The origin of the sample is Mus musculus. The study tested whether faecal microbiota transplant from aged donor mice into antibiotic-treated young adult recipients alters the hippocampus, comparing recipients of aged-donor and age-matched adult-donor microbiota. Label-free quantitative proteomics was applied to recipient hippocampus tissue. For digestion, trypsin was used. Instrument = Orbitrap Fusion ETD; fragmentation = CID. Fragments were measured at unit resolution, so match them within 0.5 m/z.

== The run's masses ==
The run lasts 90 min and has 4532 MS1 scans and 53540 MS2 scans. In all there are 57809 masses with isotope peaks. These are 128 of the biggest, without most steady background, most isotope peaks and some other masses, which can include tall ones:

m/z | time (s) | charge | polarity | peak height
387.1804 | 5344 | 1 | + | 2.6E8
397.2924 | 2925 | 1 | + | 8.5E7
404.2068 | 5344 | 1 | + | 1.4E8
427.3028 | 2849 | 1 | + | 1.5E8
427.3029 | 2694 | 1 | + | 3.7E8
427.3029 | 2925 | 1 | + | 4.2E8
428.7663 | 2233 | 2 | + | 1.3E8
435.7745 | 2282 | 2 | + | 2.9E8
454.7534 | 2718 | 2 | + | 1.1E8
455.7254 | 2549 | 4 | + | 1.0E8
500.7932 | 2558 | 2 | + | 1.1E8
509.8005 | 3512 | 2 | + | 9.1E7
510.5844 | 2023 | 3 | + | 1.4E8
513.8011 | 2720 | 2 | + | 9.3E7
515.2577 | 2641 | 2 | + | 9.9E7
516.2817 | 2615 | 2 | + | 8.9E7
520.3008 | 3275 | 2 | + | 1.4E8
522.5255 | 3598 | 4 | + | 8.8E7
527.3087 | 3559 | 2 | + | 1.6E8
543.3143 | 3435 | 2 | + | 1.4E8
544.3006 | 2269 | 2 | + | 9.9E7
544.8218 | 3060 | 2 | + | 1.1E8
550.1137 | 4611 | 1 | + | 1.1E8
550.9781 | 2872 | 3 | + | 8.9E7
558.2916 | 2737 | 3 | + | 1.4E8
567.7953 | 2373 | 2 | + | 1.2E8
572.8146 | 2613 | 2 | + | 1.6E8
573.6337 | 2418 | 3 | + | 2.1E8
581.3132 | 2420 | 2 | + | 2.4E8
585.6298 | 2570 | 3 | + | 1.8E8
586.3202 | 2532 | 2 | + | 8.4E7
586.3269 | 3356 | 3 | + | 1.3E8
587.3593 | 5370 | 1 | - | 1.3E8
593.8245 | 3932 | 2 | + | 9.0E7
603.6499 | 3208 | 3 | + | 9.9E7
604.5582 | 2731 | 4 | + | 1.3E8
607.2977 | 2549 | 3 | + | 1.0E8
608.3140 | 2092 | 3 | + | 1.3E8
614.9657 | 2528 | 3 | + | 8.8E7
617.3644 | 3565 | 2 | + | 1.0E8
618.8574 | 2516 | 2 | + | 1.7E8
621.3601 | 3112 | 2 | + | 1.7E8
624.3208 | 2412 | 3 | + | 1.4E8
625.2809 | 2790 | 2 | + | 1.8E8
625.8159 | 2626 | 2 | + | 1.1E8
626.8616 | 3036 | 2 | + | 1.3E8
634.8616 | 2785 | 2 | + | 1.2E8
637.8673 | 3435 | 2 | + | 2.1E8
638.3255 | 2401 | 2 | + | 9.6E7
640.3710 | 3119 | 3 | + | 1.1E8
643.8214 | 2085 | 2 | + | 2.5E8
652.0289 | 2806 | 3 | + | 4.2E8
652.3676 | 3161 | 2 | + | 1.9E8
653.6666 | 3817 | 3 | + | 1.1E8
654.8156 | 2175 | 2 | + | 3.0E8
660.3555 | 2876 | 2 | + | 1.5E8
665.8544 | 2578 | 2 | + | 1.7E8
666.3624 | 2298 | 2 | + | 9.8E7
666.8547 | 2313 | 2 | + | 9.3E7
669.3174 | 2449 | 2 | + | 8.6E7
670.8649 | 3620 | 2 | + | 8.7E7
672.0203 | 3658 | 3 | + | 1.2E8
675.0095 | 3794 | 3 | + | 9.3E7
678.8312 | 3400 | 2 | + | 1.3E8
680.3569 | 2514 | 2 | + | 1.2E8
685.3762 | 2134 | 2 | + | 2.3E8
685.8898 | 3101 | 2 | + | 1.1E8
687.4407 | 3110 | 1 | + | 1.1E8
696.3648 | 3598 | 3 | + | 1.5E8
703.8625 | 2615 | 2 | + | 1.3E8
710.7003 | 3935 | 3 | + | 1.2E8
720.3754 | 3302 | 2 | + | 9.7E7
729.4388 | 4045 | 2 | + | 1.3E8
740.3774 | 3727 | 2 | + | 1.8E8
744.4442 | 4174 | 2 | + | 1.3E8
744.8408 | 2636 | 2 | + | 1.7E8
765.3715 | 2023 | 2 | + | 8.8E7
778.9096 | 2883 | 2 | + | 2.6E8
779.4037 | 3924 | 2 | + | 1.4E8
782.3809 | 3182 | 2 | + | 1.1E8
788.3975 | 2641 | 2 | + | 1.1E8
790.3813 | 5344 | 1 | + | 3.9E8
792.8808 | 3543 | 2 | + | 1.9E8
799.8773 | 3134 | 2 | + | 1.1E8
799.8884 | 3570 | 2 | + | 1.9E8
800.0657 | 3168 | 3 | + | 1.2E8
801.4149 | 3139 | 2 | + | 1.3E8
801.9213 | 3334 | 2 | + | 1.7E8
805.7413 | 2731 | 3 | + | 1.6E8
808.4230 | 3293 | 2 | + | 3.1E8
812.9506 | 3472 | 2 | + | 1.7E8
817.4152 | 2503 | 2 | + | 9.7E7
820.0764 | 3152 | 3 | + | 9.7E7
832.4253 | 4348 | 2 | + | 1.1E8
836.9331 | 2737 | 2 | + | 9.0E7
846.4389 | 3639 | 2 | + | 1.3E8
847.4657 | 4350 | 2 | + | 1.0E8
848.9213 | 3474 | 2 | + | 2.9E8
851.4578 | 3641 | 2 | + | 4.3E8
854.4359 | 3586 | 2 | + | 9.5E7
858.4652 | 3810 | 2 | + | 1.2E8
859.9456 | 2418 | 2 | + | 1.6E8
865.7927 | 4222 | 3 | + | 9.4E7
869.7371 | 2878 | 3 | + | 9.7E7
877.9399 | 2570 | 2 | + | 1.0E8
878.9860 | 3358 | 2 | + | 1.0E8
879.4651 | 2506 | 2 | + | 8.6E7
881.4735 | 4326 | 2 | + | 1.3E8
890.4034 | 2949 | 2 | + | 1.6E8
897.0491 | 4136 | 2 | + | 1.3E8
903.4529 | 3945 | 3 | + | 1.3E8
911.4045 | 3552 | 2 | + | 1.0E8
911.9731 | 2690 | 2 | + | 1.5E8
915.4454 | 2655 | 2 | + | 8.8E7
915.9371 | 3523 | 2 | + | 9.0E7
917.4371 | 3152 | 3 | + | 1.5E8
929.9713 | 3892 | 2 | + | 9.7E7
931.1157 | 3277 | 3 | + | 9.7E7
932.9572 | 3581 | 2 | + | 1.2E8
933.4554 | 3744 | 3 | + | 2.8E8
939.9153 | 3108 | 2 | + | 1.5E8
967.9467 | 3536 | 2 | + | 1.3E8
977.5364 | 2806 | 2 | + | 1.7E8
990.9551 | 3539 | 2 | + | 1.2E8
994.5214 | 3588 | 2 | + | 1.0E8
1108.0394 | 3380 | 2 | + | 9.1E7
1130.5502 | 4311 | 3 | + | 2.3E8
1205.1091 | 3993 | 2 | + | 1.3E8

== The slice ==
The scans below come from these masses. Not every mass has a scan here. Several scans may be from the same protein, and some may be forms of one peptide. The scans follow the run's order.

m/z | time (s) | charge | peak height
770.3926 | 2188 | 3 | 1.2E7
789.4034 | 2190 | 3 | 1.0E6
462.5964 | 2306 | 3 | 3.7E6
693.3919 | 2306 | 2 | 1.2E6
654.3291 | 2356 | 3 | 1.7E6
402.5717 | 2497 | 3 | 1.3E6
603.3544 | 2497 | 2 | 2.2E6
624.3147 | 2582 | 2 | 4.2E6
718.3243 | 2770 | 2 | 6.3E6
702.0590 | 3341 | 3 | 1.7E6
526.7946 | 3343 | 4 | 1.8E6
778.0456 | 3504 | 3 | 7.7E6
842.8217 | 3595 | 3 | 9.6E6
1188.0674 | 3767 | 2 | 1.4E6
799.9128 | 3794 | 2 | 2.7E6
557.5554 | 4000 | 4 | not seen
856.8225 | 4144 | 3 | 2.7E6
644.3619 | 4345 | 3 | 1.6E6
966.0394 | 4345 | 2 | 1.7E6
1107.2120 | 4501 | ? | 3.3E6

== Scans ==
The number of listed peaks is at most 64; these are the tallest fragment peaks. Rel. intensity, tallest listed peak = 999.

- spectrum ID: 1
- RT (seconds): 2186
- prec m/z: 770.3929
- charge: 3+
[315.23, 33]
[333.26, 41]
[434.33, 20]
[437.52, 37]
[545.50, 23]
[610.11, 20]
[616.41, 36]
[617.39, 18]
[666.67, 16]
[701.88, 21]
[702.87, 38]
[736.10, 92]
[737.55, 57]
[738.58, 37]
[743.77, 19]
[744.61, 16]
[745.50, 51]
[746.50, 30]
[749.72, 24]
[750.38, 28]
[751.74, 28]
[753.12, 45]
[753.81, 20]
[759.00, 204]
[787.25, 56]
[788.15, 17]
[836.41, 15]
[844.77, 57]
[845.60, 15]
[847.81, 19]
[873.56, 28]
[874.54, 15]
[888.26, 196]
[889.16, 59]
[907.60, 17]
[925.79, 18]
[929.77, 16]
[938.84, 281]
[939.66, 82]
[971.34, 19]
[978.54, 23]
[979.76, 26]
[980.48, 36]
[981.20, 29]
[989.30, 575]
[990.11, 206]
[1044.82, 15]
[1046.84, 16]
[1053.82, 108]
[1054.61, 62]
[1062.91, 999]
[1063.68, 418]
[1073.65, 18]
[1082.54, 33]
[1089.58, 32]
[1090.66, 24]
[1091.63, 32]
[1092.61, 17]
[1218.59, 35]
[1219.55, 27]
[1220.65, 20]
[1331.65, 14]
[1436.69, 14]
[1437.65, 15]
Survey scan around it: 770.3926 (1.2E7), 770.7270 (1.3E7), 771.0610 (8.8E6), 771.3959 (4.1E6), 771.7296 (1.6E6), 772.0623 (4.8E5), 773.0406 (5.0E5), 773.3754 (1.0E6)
Top hit: GKFTTSDVAAIETDKEGVQNAK
Confidence: 0.99
Runners-up: -
Peak labels: y20²⁺ at 1062.91, y19²⁺ at 989.30, y18²⁺ at 938.84, y17²⁺ at 888.26, y20-H2O²⁺ at 1053.82, y16²⁺ at 844.77, y15²⁺ at 787.25, y7 at 745.50, b3 at 333.26, y8²⁺ at 437.52, y6 at 616.41, y11 at 1218.59, y10 at 1089.58, b11 at 1091.63, y7 M+1 at 746.50, y8 at 873.56, y11 M+1 at 1219.55, y10 M+1 at 1090.66, y10²⁺ at 545.50, b10 at 978.54, y13²⁺ at 701.88, b4 at 434.33, y6 M+1 at 617.39, b11 M+1 at 1092.61, y8 M+1 at 874.54

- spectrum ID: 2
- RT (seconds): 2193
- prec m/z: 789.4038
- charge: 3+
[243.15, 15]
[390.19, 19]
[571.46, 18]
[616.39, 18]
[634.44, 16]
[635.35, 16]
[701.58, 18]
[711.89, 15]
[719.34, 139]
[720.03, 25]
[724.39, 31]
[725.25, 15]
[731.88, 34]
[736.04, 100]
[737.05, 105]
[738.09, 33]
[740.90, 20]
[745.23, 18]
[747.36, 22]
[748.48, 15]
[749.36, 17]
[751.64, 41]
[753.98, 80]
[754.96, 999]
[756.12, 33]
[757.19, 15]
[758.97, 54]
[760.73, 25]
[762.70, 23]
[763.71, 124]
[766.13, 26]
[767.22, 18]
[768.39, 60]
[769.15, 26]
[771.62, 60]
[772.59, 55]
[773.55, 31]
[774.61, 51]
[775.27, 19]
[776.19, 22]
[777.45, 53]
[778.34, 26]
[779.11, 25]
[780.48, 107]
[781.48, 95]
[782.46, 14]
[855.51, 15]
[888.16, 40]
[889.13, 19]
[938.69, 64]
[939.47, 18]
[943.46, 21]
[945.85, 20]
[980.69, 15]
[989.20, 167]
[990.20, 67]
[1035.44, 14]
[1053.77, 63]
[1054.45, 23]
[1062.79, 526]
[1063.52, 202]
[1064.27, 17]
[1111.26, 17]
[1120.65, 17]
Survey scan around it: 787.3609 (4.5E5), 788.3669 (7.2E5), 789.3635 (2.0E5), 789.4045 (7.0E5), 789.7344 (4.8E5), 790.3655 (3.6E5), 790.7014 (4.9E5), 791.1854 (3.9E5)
Top hit: (cam)-GKFTTSDVAAIETDKEGVQNAK
Confidence: 0.35
Runners-up: -
Peak labels: y20²⁺ at 1062.79, y19²⁺ at 989.20, y14²⁺ at 737.05, y18²⁺ at 938.69, y17²⁺ at 888.16, b14²⁺ at 747.36

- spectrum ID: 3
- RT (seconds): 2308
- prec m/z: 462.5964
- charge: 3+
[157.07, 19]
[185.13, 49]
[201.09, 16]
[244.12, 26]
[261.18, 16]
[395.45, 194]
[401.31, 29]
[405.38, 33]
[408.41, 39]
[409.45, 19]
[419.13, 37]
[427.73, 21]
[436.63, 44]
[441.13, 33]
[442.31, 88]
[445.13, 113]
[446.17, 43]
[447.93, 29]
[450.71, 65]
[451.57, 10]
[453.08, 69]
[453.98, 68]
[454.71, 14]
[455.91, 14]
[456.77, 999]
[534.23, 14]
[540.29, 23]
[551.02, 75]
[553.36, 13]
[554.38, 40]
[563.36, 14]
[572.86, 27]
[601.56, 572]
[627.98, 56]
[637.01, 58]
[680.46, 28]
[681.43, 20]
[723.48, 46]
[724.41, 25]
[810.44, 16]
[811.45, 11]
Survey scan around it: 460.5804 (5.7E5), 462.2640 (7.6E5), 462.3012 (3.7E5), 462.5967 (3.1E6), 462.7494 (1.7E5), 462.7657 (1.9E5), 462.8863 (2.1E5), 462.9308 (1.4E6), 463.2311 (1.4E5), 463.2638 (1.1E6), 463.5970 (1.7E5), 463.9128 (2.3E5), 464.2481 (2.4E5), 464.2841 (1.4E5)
Top hit: LATGLDGVRIENK
Confidence: 0.99
Runners-up: -
Peak labels: precursor-H2O³⁺ at 456.77, y11²⁺ at 601.56, y11-H2O³⁺ at 395.45, b9²⁺ at 442.31, y10²⁺ at 551.02, y12²⁺ at 637.01, b2 at 185.13, y7²⁺ at 408.41, y2-NH3 at 244.12

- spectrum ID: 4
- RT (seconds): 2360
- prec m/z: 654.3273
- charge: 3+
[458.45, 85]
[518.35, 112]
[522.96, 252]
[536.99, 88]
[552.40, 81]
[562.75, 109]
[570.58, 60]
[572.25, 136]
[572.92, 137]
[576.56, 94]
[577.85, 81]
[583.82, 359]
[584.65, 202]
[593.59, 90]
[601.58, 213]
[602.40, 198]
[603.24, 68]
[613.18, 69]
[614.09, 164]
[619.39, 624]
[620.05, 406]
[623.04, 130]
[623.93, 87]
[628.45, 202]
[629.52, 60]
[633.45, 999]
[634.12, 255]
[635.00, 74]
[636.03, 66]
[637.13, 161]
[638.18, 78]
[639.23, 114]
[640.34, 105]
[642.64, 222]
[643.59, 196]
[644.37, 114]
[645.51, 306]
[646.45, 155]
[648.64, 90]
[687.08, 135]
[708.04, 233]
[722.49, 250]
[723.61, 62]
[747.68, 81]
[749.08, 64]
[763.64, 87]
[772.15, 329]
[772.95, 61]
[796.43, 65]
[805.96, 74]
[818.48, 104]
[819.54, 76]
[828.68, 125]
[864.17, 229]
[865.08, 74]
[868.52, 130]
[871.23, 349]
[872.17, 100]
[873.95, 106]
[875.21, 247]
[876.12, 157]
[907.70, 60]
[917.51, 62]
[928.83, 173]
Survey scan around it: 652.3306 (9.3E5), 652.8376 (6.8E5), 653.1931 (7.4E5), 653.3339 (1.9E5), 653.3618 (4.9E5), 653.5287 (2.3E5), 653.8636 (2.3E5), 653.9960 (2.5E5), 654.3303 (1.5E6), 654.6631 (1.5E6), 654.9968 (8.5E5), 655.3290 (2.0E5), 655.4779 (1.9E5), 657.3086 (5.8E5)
Top hit: unassigned

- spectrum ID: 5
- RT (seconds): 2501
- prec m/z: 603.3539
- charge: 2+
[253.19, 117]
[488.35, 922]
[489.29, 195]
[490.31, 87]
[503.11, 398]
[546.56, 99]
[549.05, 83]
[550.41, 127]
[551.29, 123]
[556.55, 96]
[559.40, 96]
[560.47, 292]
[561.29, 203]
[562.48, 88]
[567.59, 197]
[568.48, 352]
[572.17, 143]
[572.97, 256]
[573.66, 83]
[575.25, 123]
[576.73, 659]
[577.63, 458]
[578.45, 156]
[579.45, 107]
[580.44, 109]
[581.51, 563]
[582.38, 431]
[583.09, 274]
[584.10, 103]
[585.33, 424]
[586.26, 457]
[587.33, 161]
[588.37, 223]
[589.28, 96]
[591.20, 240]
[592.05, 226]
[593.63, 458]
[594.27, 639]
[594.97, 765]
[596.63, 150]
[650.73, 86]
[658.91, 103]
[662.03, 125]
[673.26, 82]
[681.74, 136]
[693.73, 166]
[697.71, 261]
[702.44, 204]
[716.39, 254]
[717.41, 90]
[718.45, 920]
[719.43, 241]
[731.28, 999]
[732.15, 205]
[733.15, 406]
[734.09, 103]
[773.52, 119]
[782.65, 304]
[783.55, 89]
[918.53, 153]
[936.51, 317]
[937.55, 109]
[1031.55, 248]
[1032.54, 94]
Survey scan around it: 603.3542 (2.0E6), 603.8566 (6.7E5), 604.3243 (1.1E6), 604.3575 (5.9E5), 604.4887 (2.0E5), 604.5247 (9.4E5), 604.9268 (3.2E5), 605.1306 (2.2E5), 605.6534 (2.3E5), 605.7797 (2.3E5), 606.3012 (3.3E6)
Top hit: LRYAVDTVLR
Confidence: 0.99
Runners-up: -
Peak labels: y4 at 488.35, b6 at 718.45, precursor-H2O²⁺ at 594.27, y8 at 936.51, b9 at 1031.55, b6 M+1 at 719.43, y6 at 702.44, y4 M+1 at 489.29, b8 at 918.53, y7 at 773.52, b2-NH3 at 253.19, y8 M+1 at 937.55, b9 M+1 at 1032.54

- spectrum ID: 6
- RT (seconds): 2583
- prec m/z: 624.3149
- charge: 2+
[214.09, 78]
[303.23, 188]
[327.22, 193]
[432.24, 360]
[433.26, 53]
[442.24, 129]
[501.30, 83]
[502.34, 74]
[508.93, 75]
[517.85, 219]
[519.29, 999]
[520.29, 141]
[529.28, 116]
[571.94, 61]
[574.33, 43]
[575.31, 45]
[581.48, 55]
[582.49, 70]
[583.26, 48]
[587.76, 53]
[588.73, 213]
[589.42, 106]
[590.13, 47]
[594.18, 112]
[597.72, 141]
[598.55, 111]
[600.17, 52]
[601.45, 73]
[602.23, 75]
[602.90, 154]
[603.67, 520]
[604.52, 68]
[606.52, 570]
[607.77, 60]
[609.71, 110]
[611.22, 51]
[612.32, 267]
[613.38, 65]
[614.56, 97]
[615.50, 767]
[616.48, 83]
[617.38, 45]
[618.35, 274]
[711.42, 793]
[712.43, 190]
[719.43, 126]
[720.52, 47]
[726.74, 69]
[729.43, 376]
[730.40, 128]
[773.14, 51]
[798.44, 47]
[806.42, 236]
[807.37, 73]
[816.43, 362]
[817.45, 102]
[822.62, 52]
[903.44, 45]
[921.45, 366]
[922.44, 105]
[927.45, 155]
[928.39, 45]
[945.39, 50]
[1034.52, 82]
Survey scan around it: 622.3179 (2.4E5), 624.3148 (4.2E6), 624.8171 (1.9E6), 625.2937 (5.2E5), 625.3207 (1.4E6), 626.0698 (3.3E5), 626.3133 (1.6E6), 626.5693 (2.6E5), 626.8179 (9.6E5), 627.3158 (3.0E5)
Top hit: (carb)-GIIDSTVSEQR
Confidence: 0.90
Runners-up: -
Peak labels: y4 at 519.29, b7-H2O at 711.42, precursor-H2O²⁺ at 615.50, b7 at 729.43, y8 at 921.45, b8 at 816.43, y3 at 432.24, y5 at 618.35, b6-H2O at 612.32, y7 at 806.42, y9²⁺ at 517.85, b3 at 327.22, b7-H2O M+1 at 712.43, y2 at 303.23, b9-H2O at 927.45, y4 M+1 at 520.29, b4 at 442.24, b7 M+1 at 730.40, y6 at 719.43, b5 at 529.28, y8 M+1 at 922.44, b8 M+1 at 817.45, y4-H2O or a5 at 501.30, y9 at 1034.52, b2 at 214.09, y7 M+1 at 807.37, b6-H2O M+1 at 613.38, y3 M+1 at 433.26, b9 at 945.39, y6 M+1 at 720.52, b8-H2O at 798.44, b9-H2O M+1 at 928.39, y8-H2O at 903.44, y10²⁺ at 574.33

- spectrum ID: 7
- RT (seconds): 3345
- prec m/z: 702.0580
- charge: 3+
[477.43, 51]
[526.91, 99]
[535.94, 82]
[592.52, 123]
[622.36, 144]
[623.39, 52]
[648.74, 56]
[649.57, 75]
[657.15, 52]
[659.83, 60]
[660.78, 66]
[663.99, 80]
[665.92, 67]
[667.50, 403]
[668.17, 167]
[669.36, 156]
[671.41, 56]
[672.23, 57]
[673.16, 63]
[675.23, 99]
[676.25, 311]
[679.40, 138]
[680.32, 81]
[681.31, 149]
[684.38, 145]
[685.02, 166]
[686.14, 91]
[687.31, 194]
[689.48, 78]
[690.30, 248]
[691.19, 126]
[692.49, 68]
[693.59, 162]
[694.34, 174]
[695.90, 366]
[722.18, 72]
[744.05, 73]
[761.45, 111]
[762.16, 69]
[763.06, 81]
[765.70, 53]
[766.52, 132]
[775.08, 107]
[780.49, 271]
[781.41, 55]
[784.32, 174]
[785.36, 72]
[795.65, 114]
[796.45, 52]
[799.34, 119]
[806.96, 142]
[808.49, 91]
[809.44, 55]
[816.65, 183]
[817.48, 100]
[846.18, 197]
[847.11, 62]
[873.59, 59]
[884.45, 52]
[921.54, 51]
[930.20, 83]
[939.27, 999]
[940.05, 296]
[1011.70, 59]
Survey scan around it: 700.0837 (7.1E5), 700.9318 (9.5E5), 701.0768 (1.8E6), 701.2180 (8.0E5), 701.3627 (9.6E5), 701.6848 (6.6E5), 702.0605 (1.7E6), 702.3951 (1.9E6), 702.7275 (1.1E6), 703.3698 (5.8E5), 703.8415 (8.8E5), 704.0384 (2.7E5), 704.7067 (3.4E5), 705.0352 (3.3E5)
Top hit: VKWTFLSGDREVEVLVAR
Confidence: 0.98
Runners-up: -
Peak labels: y16²⁺ at 939.27, precursor-H2O³⁺ at 695.90, y15²⁺ at 846.18, y14²⁺ at 795.65, b16²⁺ or y16-H2O²⁺ at 930.20, y9²⁺ at 535.94, y13²⁺ at 722.18

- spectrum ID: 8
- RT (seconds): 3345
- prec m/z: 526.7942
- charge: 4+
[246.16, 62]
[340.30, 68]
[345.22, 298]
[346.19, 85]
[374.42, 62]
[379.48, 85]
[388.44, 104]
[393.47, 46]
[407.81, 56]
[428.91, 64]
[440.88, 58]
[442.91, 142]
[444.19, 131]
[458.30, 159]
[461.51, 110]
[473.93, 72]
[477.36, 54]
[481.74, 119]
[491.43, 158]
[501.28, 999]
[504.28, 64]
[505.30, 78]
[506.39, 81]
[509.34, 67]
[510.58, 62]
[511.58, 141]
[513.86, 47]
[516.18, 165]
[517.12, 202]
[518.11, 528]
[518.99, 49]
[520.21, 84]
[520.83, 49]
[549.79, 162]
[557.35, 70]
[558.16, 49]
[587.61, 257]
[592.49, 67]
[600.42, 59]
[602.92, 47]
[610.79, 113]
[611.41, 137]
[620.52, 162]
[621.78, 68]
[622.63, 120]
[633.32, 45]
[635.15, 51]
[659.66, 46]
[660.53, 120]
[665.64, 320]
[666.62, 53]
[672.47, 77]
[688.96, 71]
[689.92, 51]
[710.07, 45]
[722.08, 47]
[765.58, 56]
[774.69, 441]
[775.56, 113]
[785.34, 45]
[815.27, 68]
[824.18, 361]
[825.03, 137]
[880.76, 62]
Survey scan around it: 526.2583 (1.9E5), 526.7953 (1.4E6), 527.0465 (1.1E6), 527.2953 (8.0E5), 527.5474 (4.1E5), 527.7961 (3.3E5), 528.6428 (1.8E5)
Top hit: VKWTFLSGDREVEVLVAR
Confidence: 0.99
Runners-up: -
Peak labels: b9²⁺ at 518.11, b13²⁺ at 774.69, b14²⁺ at 824.18, y12²⁺ at 665.64, y3 at 345.22, b14³⁺ at 549.79, b16³⁺ or y16-H2O³⁺ at 620.52, y4 at 458.30, y12³⁺ at 444.19, b11²⁺ at 660.53, y13³⁺ at 481.74, b6²⁺ at 388.44, y5 at 557.35, y2 at 246.16, y13²⁺ at 722.08, b12²⁺ at 710.07

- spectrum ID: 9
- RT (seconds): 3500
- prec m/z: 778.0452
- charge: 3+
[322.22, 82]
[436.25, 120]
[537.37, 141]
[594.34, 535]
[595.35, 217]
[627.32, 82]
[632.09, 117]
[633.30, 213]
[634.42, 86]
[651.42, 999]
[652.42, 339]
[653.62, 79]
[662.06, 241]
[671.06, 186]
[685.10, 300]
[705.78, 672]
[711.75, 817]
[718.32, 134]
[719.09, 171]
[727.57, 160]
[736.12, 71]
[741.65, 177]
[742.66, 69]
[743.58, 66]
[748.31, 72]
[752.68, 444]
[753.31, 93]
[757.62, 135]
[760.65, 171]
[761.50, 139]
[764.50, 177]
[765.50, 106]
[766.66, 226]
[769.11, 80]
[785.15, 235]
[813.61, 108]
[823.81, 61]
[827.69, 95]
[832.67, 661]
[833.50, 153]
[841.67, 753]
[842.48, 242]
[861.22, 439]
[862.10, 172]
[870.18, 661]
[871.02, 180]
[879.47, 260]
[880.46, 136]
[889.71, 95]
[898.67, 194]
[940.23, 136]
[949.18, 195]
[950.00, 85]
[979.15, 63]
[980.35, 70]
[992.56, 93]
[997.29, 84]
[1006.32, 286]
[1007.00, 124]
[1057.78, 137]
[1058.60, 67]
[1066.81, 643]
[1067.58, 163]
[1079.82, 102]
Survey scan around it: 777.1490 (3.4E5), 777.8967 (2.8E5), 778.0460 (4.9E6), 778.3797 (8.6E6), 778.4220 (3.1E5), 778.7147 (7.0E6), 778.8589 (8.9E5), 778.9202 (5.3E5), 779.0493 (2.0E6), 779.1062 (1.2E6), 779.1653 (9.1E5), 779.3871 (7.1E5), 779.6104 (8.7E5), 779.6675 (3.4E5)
Top hit: SIPDGTEHGDFLALDLGGTNFR
Confidence: 0.99
Runners-up: -
Peak labels: y6 at 651.42, y20³⁺ at 711.75, b16²⁺ at 841.67, b16-H2O²⁺ at 832.67, b17²⁺ at 870.18, y20²⁺ at 1066.81, y5 at 594.34, b17-H2O²⁺ at 861.22, y6 M+1 at 652.42, b20²⁺ at 1006.32, y8 at 879.47, b15²⁺ at 785.15, y5 M+1 at 595.35, b19²⁺ at 949.18, b18²⁺ at 898.67, b13²⁺ at 671.06, y7 at 764.50, b14²⁺ at 727.57, y4 at 537.37, y8 M+1 at 880.46, b19-H2O²⁺ at 940.23, y3 at 436.25, y7 M+1 at 765.50, b21²⁺ at 1079.82, b18-H2O²⁺ at 889.71, y9 at 992.56, y2 at 322.22, y14²⁺ at 748.31

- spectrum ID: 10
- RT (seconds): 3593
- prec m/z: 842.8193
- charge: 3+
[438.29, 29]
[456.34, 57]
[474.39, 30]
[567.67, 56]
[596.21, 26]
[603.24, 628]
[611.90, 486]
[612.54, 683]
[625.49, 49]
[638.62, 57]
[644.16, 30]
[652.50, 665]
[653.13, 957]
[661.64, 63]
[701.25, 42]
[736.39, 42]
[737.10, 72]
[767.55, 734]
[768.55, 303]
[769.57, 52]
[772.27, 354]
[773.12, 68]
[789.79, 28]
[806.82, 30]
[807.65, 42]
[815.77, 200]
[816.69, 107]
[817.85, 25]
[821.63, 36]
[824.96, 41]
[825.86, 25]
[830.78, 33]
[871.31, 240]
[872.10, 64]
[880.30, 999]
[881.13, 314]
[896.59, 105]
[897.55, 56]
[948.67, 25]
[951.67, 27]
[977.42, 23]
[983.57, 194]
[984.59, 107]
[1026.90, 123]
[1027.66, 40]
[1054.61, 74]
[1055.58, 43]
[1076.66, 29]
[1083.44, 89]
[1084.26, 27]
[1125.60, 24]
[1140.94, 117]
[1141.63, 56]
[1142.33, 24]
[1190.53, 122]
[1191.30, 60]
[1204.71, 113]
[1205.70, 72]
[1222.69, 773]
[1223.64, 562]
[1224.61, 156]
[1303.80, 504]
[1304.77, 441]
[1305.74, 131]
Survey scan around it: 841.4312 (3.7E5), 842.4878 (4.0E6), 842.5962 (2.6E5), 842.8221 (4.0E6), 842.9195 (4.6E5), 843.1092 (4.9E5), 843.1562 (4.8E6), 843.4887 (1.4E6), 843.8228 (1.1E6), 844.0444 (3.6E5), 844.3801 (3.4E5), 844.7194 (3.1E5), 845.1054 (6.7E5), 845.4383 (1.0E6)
Top hit: GVAGALRPLLQGAVPAASEPPVLDVK via the M+1 peak
Confidence: 0.55
Runners-up: GVAGALRPLLQ(deam)GAVPAASEPPVLDVK - 0.30
The 1 Da shift has two readings: isotope or deamidation.
Peak labels, assuming the first: b19²⁺ at 880.30, y12 at 1222.69, y7 at 767.55, b14²⁺ at 652.50, b13²⁺ at 603.24, y12 M+1 at 1223.64, b14 at 1303.80, y12²⁺ at 611.90, b14 M+1 at 1304.77, b17²⁺ at 772.27, y7 M+1 at 768.55, b19-H2O²⁺ at 871.31, b18²⁺ at 815.77, y9 at 983.57, b22²⁺ at 1026.90, b25²⁺ at 1190.53, b24²⁺ or y23-H2O²⁺ at 1140.94, b13 at 1204.71, y9 M+1 at 984.59, y8 at 896.59, b23²⁺ at 1083.44, y10 at 1054.61, y13²⁺ at 661.64, y4-H2O at 456.34, y8 M+1 at 897.55, b7 at 625.49, y10 M+1 at 1055.58, b16²⁺ at 736.39, y4 at 474.39, b11 at 1076.66, b10 at 948.67, y11 at 1125.60

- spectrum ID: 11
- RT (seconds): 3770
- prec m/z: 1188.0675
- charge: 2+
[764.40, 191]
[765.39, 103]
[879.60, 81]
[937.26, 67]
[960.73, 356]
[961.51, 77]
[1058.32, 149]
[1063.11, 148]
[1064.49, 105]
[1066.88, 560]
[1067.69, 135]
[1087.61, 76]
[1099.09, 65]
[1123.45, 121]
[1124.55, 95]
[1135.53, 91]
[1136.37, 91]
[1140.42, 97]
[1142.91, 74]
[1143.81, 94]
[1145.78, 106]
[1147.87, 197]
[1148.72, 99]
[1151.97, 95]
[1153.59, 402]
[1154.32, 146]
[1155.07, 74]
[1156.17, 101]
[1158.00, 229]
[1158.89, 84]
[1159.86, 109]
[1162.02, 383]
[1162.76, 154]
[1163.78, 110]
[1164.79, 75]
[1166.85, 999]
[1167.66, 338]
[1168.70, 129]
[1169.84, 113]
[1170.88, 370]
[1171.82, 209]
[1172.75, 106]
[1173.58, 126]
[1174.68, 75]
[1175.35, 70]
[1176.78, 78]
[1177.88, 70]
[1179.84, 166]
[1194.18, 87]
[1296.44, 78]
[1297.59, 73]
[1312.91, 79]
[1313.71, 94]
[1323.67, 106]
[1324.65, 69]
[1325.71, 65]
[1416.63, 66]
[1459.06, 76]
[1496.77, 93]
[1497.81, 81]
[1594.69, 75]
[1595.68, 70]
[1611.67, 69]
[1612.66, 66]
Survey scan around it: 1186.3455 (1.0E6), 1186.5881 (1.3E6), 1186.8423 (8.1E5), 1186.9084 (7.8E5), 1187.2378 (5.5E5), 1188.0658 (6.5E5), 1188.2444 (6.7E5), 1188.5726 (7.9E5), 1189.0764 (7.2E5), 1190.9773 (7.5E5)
Top hit: (carb)-SIPDGTEHGDFLALDLGGTNFR
Confidence: 0.40
Runners-up: -
Peak labels: y20²⁺ at 1066.88, y18²⁺ at 960.73, y7 at 764.40, y12 at 1323.67, y7 M+1 at 765.39, b14 at 1496.77, b14 M+1 at 1497.81, y8 at 879.60, y11 at 1176.78, y11 M+1 at 1177.88, y12 M+1 at 1324.65, b15 at 1611.67, b9 at 937.26, b15 M+1 at 1612.66

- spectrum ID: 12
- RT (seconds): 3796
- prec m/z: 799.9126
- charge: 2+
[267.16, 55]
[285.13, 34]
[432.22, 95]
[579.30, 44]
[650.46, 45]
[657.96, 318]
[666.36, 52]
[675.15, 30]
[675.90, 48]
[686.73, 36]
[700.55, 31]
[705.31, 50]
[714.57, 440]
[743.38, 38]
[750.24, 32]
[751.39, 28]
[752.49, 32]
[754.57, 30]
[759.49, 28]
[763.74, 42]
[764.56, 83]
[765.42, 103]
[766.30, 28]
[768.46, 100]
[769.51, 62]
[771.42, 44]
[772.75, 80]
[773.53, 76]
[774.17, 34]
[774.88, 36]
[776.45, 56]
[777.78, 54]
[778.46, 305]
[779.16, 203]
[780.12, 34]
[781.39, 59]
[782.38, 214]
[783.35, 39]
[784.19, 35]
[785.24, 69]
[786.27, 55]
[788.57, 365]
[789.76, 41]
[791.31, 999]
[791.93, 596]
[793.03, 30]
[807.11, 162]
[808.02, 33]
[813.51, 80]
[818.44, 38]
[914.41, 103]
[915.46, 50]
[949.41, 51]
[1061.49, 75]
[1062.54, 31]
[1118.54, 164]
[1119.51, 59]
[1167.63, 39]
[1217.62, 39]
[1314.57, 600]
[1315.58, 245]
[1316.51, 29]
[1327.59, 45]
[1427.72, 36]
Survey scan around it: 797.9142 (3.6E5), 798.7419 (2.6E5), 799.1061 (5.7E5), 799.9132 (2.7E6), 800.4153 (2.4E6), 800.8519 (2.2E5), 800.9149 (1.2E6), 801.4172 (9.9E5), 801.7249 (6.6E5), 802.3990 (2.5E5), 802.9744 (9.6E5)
Top hit: (carb)-KLPVGFTFSFPC(cam)R
Confidence: 0.90
Runners-up: -
Peak labels: precursor-H2O²⁺ at 791.31, y11 at 1314.57, y12²⁺ at 714.57, y11²⁺ at 657.96, y11 M+1 at 1315.58, y9 at 1118.54, y7 at 914.41, b7-H2O at 768.46, y3 at 432.22, y6 at 813.51, y8 at 1061.49, y9 M+1 at 1119.51, b2-H2O at 267.16, y5 at 666.36, y4 at 579.30, y10 at 1217.62, b10 at 1167.63, y12 at 1427.72, b2 at 285.13, y8 M+1 at 1062.54

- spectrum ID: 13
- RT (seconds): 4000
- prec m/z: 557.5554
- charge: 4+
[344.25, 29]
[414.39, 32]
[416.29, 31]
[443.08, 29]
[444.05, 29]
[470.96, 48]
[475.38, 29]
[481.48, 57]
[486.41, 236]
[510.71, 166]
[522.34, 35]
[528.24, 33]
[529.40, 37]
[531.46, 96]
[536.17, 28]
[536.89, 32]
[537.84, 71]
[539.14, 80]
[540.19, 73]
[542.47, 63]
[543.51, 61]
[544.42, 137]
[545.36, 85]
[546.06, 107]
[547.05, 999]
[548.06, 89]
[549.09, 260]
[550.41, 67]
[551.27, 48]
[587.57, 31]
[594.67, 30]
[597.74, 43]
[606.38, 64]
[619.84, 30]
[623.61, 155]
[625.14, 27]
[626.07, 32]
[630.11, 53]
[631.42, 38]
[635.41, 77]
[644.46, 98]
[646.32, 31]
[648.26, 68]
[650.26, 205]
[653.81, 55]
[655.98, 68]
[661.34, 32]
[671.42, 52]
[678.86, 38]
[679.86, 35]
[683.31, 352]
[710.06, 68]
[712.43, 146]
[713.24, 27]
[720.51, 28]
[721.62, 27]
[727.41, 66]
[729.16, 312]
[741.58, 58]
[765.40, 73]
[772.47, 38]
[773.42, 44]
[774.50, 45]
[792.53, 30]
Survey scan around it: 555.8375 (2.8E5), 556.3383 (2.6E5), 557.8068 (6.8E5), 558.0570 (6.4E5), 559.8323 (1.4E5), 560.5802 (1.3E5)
Top hit: (carb)-HVGNKTEC(cam)ALLGFLLDLKR
Confidence: 0.70
Runners-up: -
Peak labels: y18³⁺ at 683.31, y17³⁺ at 650.26, y5 at 644.46, y4 at 531.46, y3 at 416.29

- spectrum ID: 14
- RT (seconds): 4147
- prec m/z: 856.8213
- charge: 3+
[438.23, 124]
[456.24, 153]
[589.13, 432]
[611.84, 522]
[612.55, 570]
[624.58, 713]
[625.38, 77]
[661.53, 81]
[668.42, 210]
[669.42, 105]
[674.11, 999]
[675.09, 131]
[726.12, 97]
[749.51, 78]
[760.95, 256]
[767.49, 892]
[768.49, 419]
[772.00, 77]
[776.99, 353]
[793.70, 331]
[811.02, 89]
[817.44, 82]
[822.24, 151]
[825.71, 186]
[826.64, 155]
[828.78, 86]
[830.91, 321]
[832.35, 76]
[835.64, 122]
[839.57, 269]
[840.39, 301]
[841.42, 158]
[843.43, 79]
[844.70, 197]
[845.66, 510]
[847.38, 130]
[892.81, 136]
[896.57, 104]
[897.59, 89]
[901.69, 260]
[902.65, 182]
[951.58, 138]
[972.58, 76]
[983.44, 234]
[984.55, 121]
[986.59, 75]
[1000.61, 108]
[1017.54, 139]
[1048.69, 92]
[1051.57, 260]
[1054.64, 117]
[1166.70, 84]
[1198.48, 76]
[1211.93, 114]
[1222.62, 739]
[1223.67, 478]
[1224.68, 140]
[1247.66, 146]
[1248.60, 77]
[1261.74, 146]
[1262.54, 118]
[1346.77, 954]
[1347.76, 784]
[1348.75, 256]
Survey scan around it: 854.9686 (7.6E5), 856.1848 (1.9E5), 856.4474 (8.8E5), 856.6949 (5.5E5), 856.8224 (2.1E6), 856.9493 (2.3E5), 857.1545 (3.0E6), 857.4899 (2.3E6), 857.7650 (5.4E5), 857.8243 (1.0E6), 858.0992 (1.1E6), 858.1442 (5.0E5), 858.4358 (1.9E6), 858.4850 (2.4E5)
Top hit: unidentified

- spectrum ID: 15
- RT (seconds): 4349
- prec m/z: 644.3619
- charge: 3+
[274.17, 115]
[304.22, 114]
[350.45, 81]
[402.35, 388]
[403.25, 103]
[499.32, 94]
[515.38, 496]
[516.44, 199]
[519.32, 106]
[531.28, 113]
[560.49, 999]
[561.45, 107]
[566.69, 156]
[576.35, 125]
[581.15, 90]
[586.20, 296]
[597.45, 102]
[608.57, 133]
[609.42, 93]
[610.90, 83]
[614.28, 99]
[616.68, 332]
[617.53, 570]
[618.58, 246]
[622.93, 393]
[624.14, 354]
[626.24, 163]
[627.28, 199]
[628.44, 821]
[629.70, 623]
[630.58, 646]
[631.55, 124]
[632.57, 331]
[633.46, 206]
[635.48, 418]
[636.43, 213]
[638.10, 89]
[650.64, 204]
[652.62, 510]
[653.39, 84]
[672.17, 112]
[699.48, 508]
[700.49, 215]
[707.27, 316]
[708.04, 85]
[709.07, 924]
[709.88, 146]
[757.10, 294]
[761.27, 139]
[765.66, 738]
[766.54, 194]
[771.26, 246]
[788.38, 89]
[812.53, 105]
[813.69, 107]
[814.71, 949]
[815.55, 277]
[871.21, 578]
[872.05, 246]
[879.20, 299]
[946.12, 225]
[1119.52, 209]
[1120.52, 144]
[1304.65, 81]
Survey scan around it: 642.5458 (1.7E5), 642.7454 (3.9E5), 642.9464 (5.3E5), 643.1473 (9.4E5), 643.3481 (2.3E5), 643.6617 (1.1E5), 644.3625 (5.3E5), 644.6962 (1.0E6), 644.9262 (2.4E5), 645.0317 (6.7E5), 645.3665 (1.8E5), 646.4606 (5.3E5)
Top hit: (carb)-FLSQIESDRLALLQVR
Confidence: 0.85
Runners-up: -
Peak labels: b9²⁺ at 560.49, y14²⁺ at 814.71, b12²⁺ at 709.07, y5 at 628.44, b13²⁺ at 765.66, y15²⁺ at 871.21, b11²⁺ at 652.62, y6 at 699.48, y4 at 515.38, y3 at 402.35, b10²⁺ at 616.68, y12²⁺ at 707.27, b15²⁺ at 879.20, y10²⁺ at 586.20, y13²⁺ at 771.26, y6 M+1 at 700.49, b9 at 1119.52, y11²⁺ at 650.64, y4 M+1 at 516.44, b9 M+1 at 1120.52, b6 at 761.27, y2 at 274.17, b2 at 304.22, b4 at 519.32, y7 at 812.53, y3 M+1 at 403.25, b5-H2O at 614.28, y15³⁺ at 581.15, y6²⁺ at 350.45

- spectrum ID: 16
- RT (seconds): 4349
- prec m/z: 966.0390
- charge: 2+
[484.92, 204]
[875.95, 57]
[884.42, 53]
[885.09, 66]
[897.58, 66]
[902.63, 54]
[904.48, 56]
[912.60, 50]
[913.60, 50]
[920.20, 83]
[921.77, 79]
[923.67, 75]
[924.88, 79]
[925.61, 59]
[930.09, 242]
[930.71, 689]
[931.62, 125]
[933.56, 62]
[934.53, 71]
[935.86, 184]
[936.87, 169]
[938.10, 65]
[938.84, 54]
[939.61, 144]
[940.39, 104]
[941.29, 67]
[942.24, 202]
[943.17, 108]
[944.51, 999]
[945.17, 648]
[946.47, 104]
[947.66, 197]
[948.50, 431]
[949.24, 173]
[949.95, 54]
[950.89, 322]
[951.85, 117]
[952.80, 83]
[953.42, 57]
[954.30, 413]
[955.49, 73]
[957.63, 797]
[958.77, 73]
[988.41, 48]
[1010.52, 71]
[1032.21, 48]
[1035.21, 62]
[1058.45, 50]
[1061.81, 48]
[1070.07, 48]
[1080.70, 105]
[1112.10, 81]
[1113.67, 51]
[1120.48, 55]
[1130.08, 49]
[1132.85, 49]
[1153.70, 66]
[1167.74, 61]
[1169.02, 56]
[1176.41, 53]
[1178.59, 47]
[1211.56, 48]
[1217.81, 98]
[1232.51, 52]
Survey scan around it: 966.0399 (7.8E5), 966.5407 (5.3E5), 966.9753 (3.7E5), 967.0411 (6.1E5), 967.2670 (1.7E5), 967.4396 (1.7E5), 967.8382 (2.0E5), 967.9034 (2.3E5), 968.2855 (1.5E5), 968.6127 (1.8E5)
Top hit: (carb)-FLSQIESDRLALLQVR
Confidence: 0.30
Runners-up: -
Peak labels: y8²⁺ at 484.92, b8-NH3 at 946.47, y10-NH3 at 1153.70, b10 at 1232.51

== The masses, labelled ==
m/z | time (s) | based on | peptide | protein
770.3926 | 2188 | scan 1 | GKFTTSDVAAIETDKEGVQNAK | Hk1
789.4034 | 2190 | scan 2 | (cam)-GKFTTSDVAAIETDKEGVQNAK (only a guess) | Hk1, if the peptide is right
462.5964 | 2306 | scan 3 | LATGLDGVRIENK | Opcml
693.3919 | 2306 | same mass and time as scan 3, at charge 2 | LATGLDGVRIENK | Opcml
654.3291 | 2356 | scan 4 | unknown | -
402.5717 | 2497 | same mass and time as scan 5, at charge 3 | LRYAVDTVLR | Bcan
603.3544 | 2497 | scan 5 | LRYAVDTVLR | Bcan
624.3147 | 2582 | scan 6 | (carb)-GIIDSTVSEQR | Atp2b1
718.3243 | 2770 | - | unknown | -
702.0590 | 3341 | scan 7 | VKWTFLSGDREVEVLVAR | Bcan
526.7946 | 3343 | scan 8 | VKWTFLSGDREVEVLVAR | Bcan
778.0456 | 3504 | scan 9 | SIPDGTEHGDFLALDLGGTNFR | Hk1
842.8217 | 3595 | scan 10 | GVAGALRPLLQGAVPAASEPPVLDVK via the M+1 peak (uncertain) | Uqcrfs1
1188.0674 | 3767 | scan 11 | (carb)-SIPDGTEHGDFLALDLGGTNFR (only a guess) | Hk1, if the peptide is right
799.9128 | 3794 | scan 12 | (carb)-KLPVGFTFSFPC(cam)R | Hk1
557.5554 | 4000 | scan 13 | (carb)-HVGNKTEC(cam)ALLGFLLDLKR (uncertain) | Atp2b1, if the peptide is right
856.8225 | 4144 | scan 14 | unknown | -
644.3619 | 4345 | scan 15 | (carb)-FLSQIESDRLALLQVR | Hk1 (or a close relative)
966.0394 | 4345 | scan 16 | (carb)-FLSQIESDRLALLQVR (only a guess) | Hk1 (or a close relative), if the peptide is right
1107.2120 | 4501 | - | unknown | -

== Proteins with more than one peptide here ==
- Scans 1, 9, 12 and 15: 4 peptides of Hexokinase-1 (Hk1, P17710). These scans cover residues 203-215, 388-409, 574-595 and 842-857 of its 974 residues. 1 of the peptides could also come from a close relative. Scans 2, 11 and 16 may belong here too.
- Scans 5, 7 and 8: 2 peptides of Brevican core protein (Bcan, Q61361). These scans cover residues 76-93 and 808-817 of its 883 residues.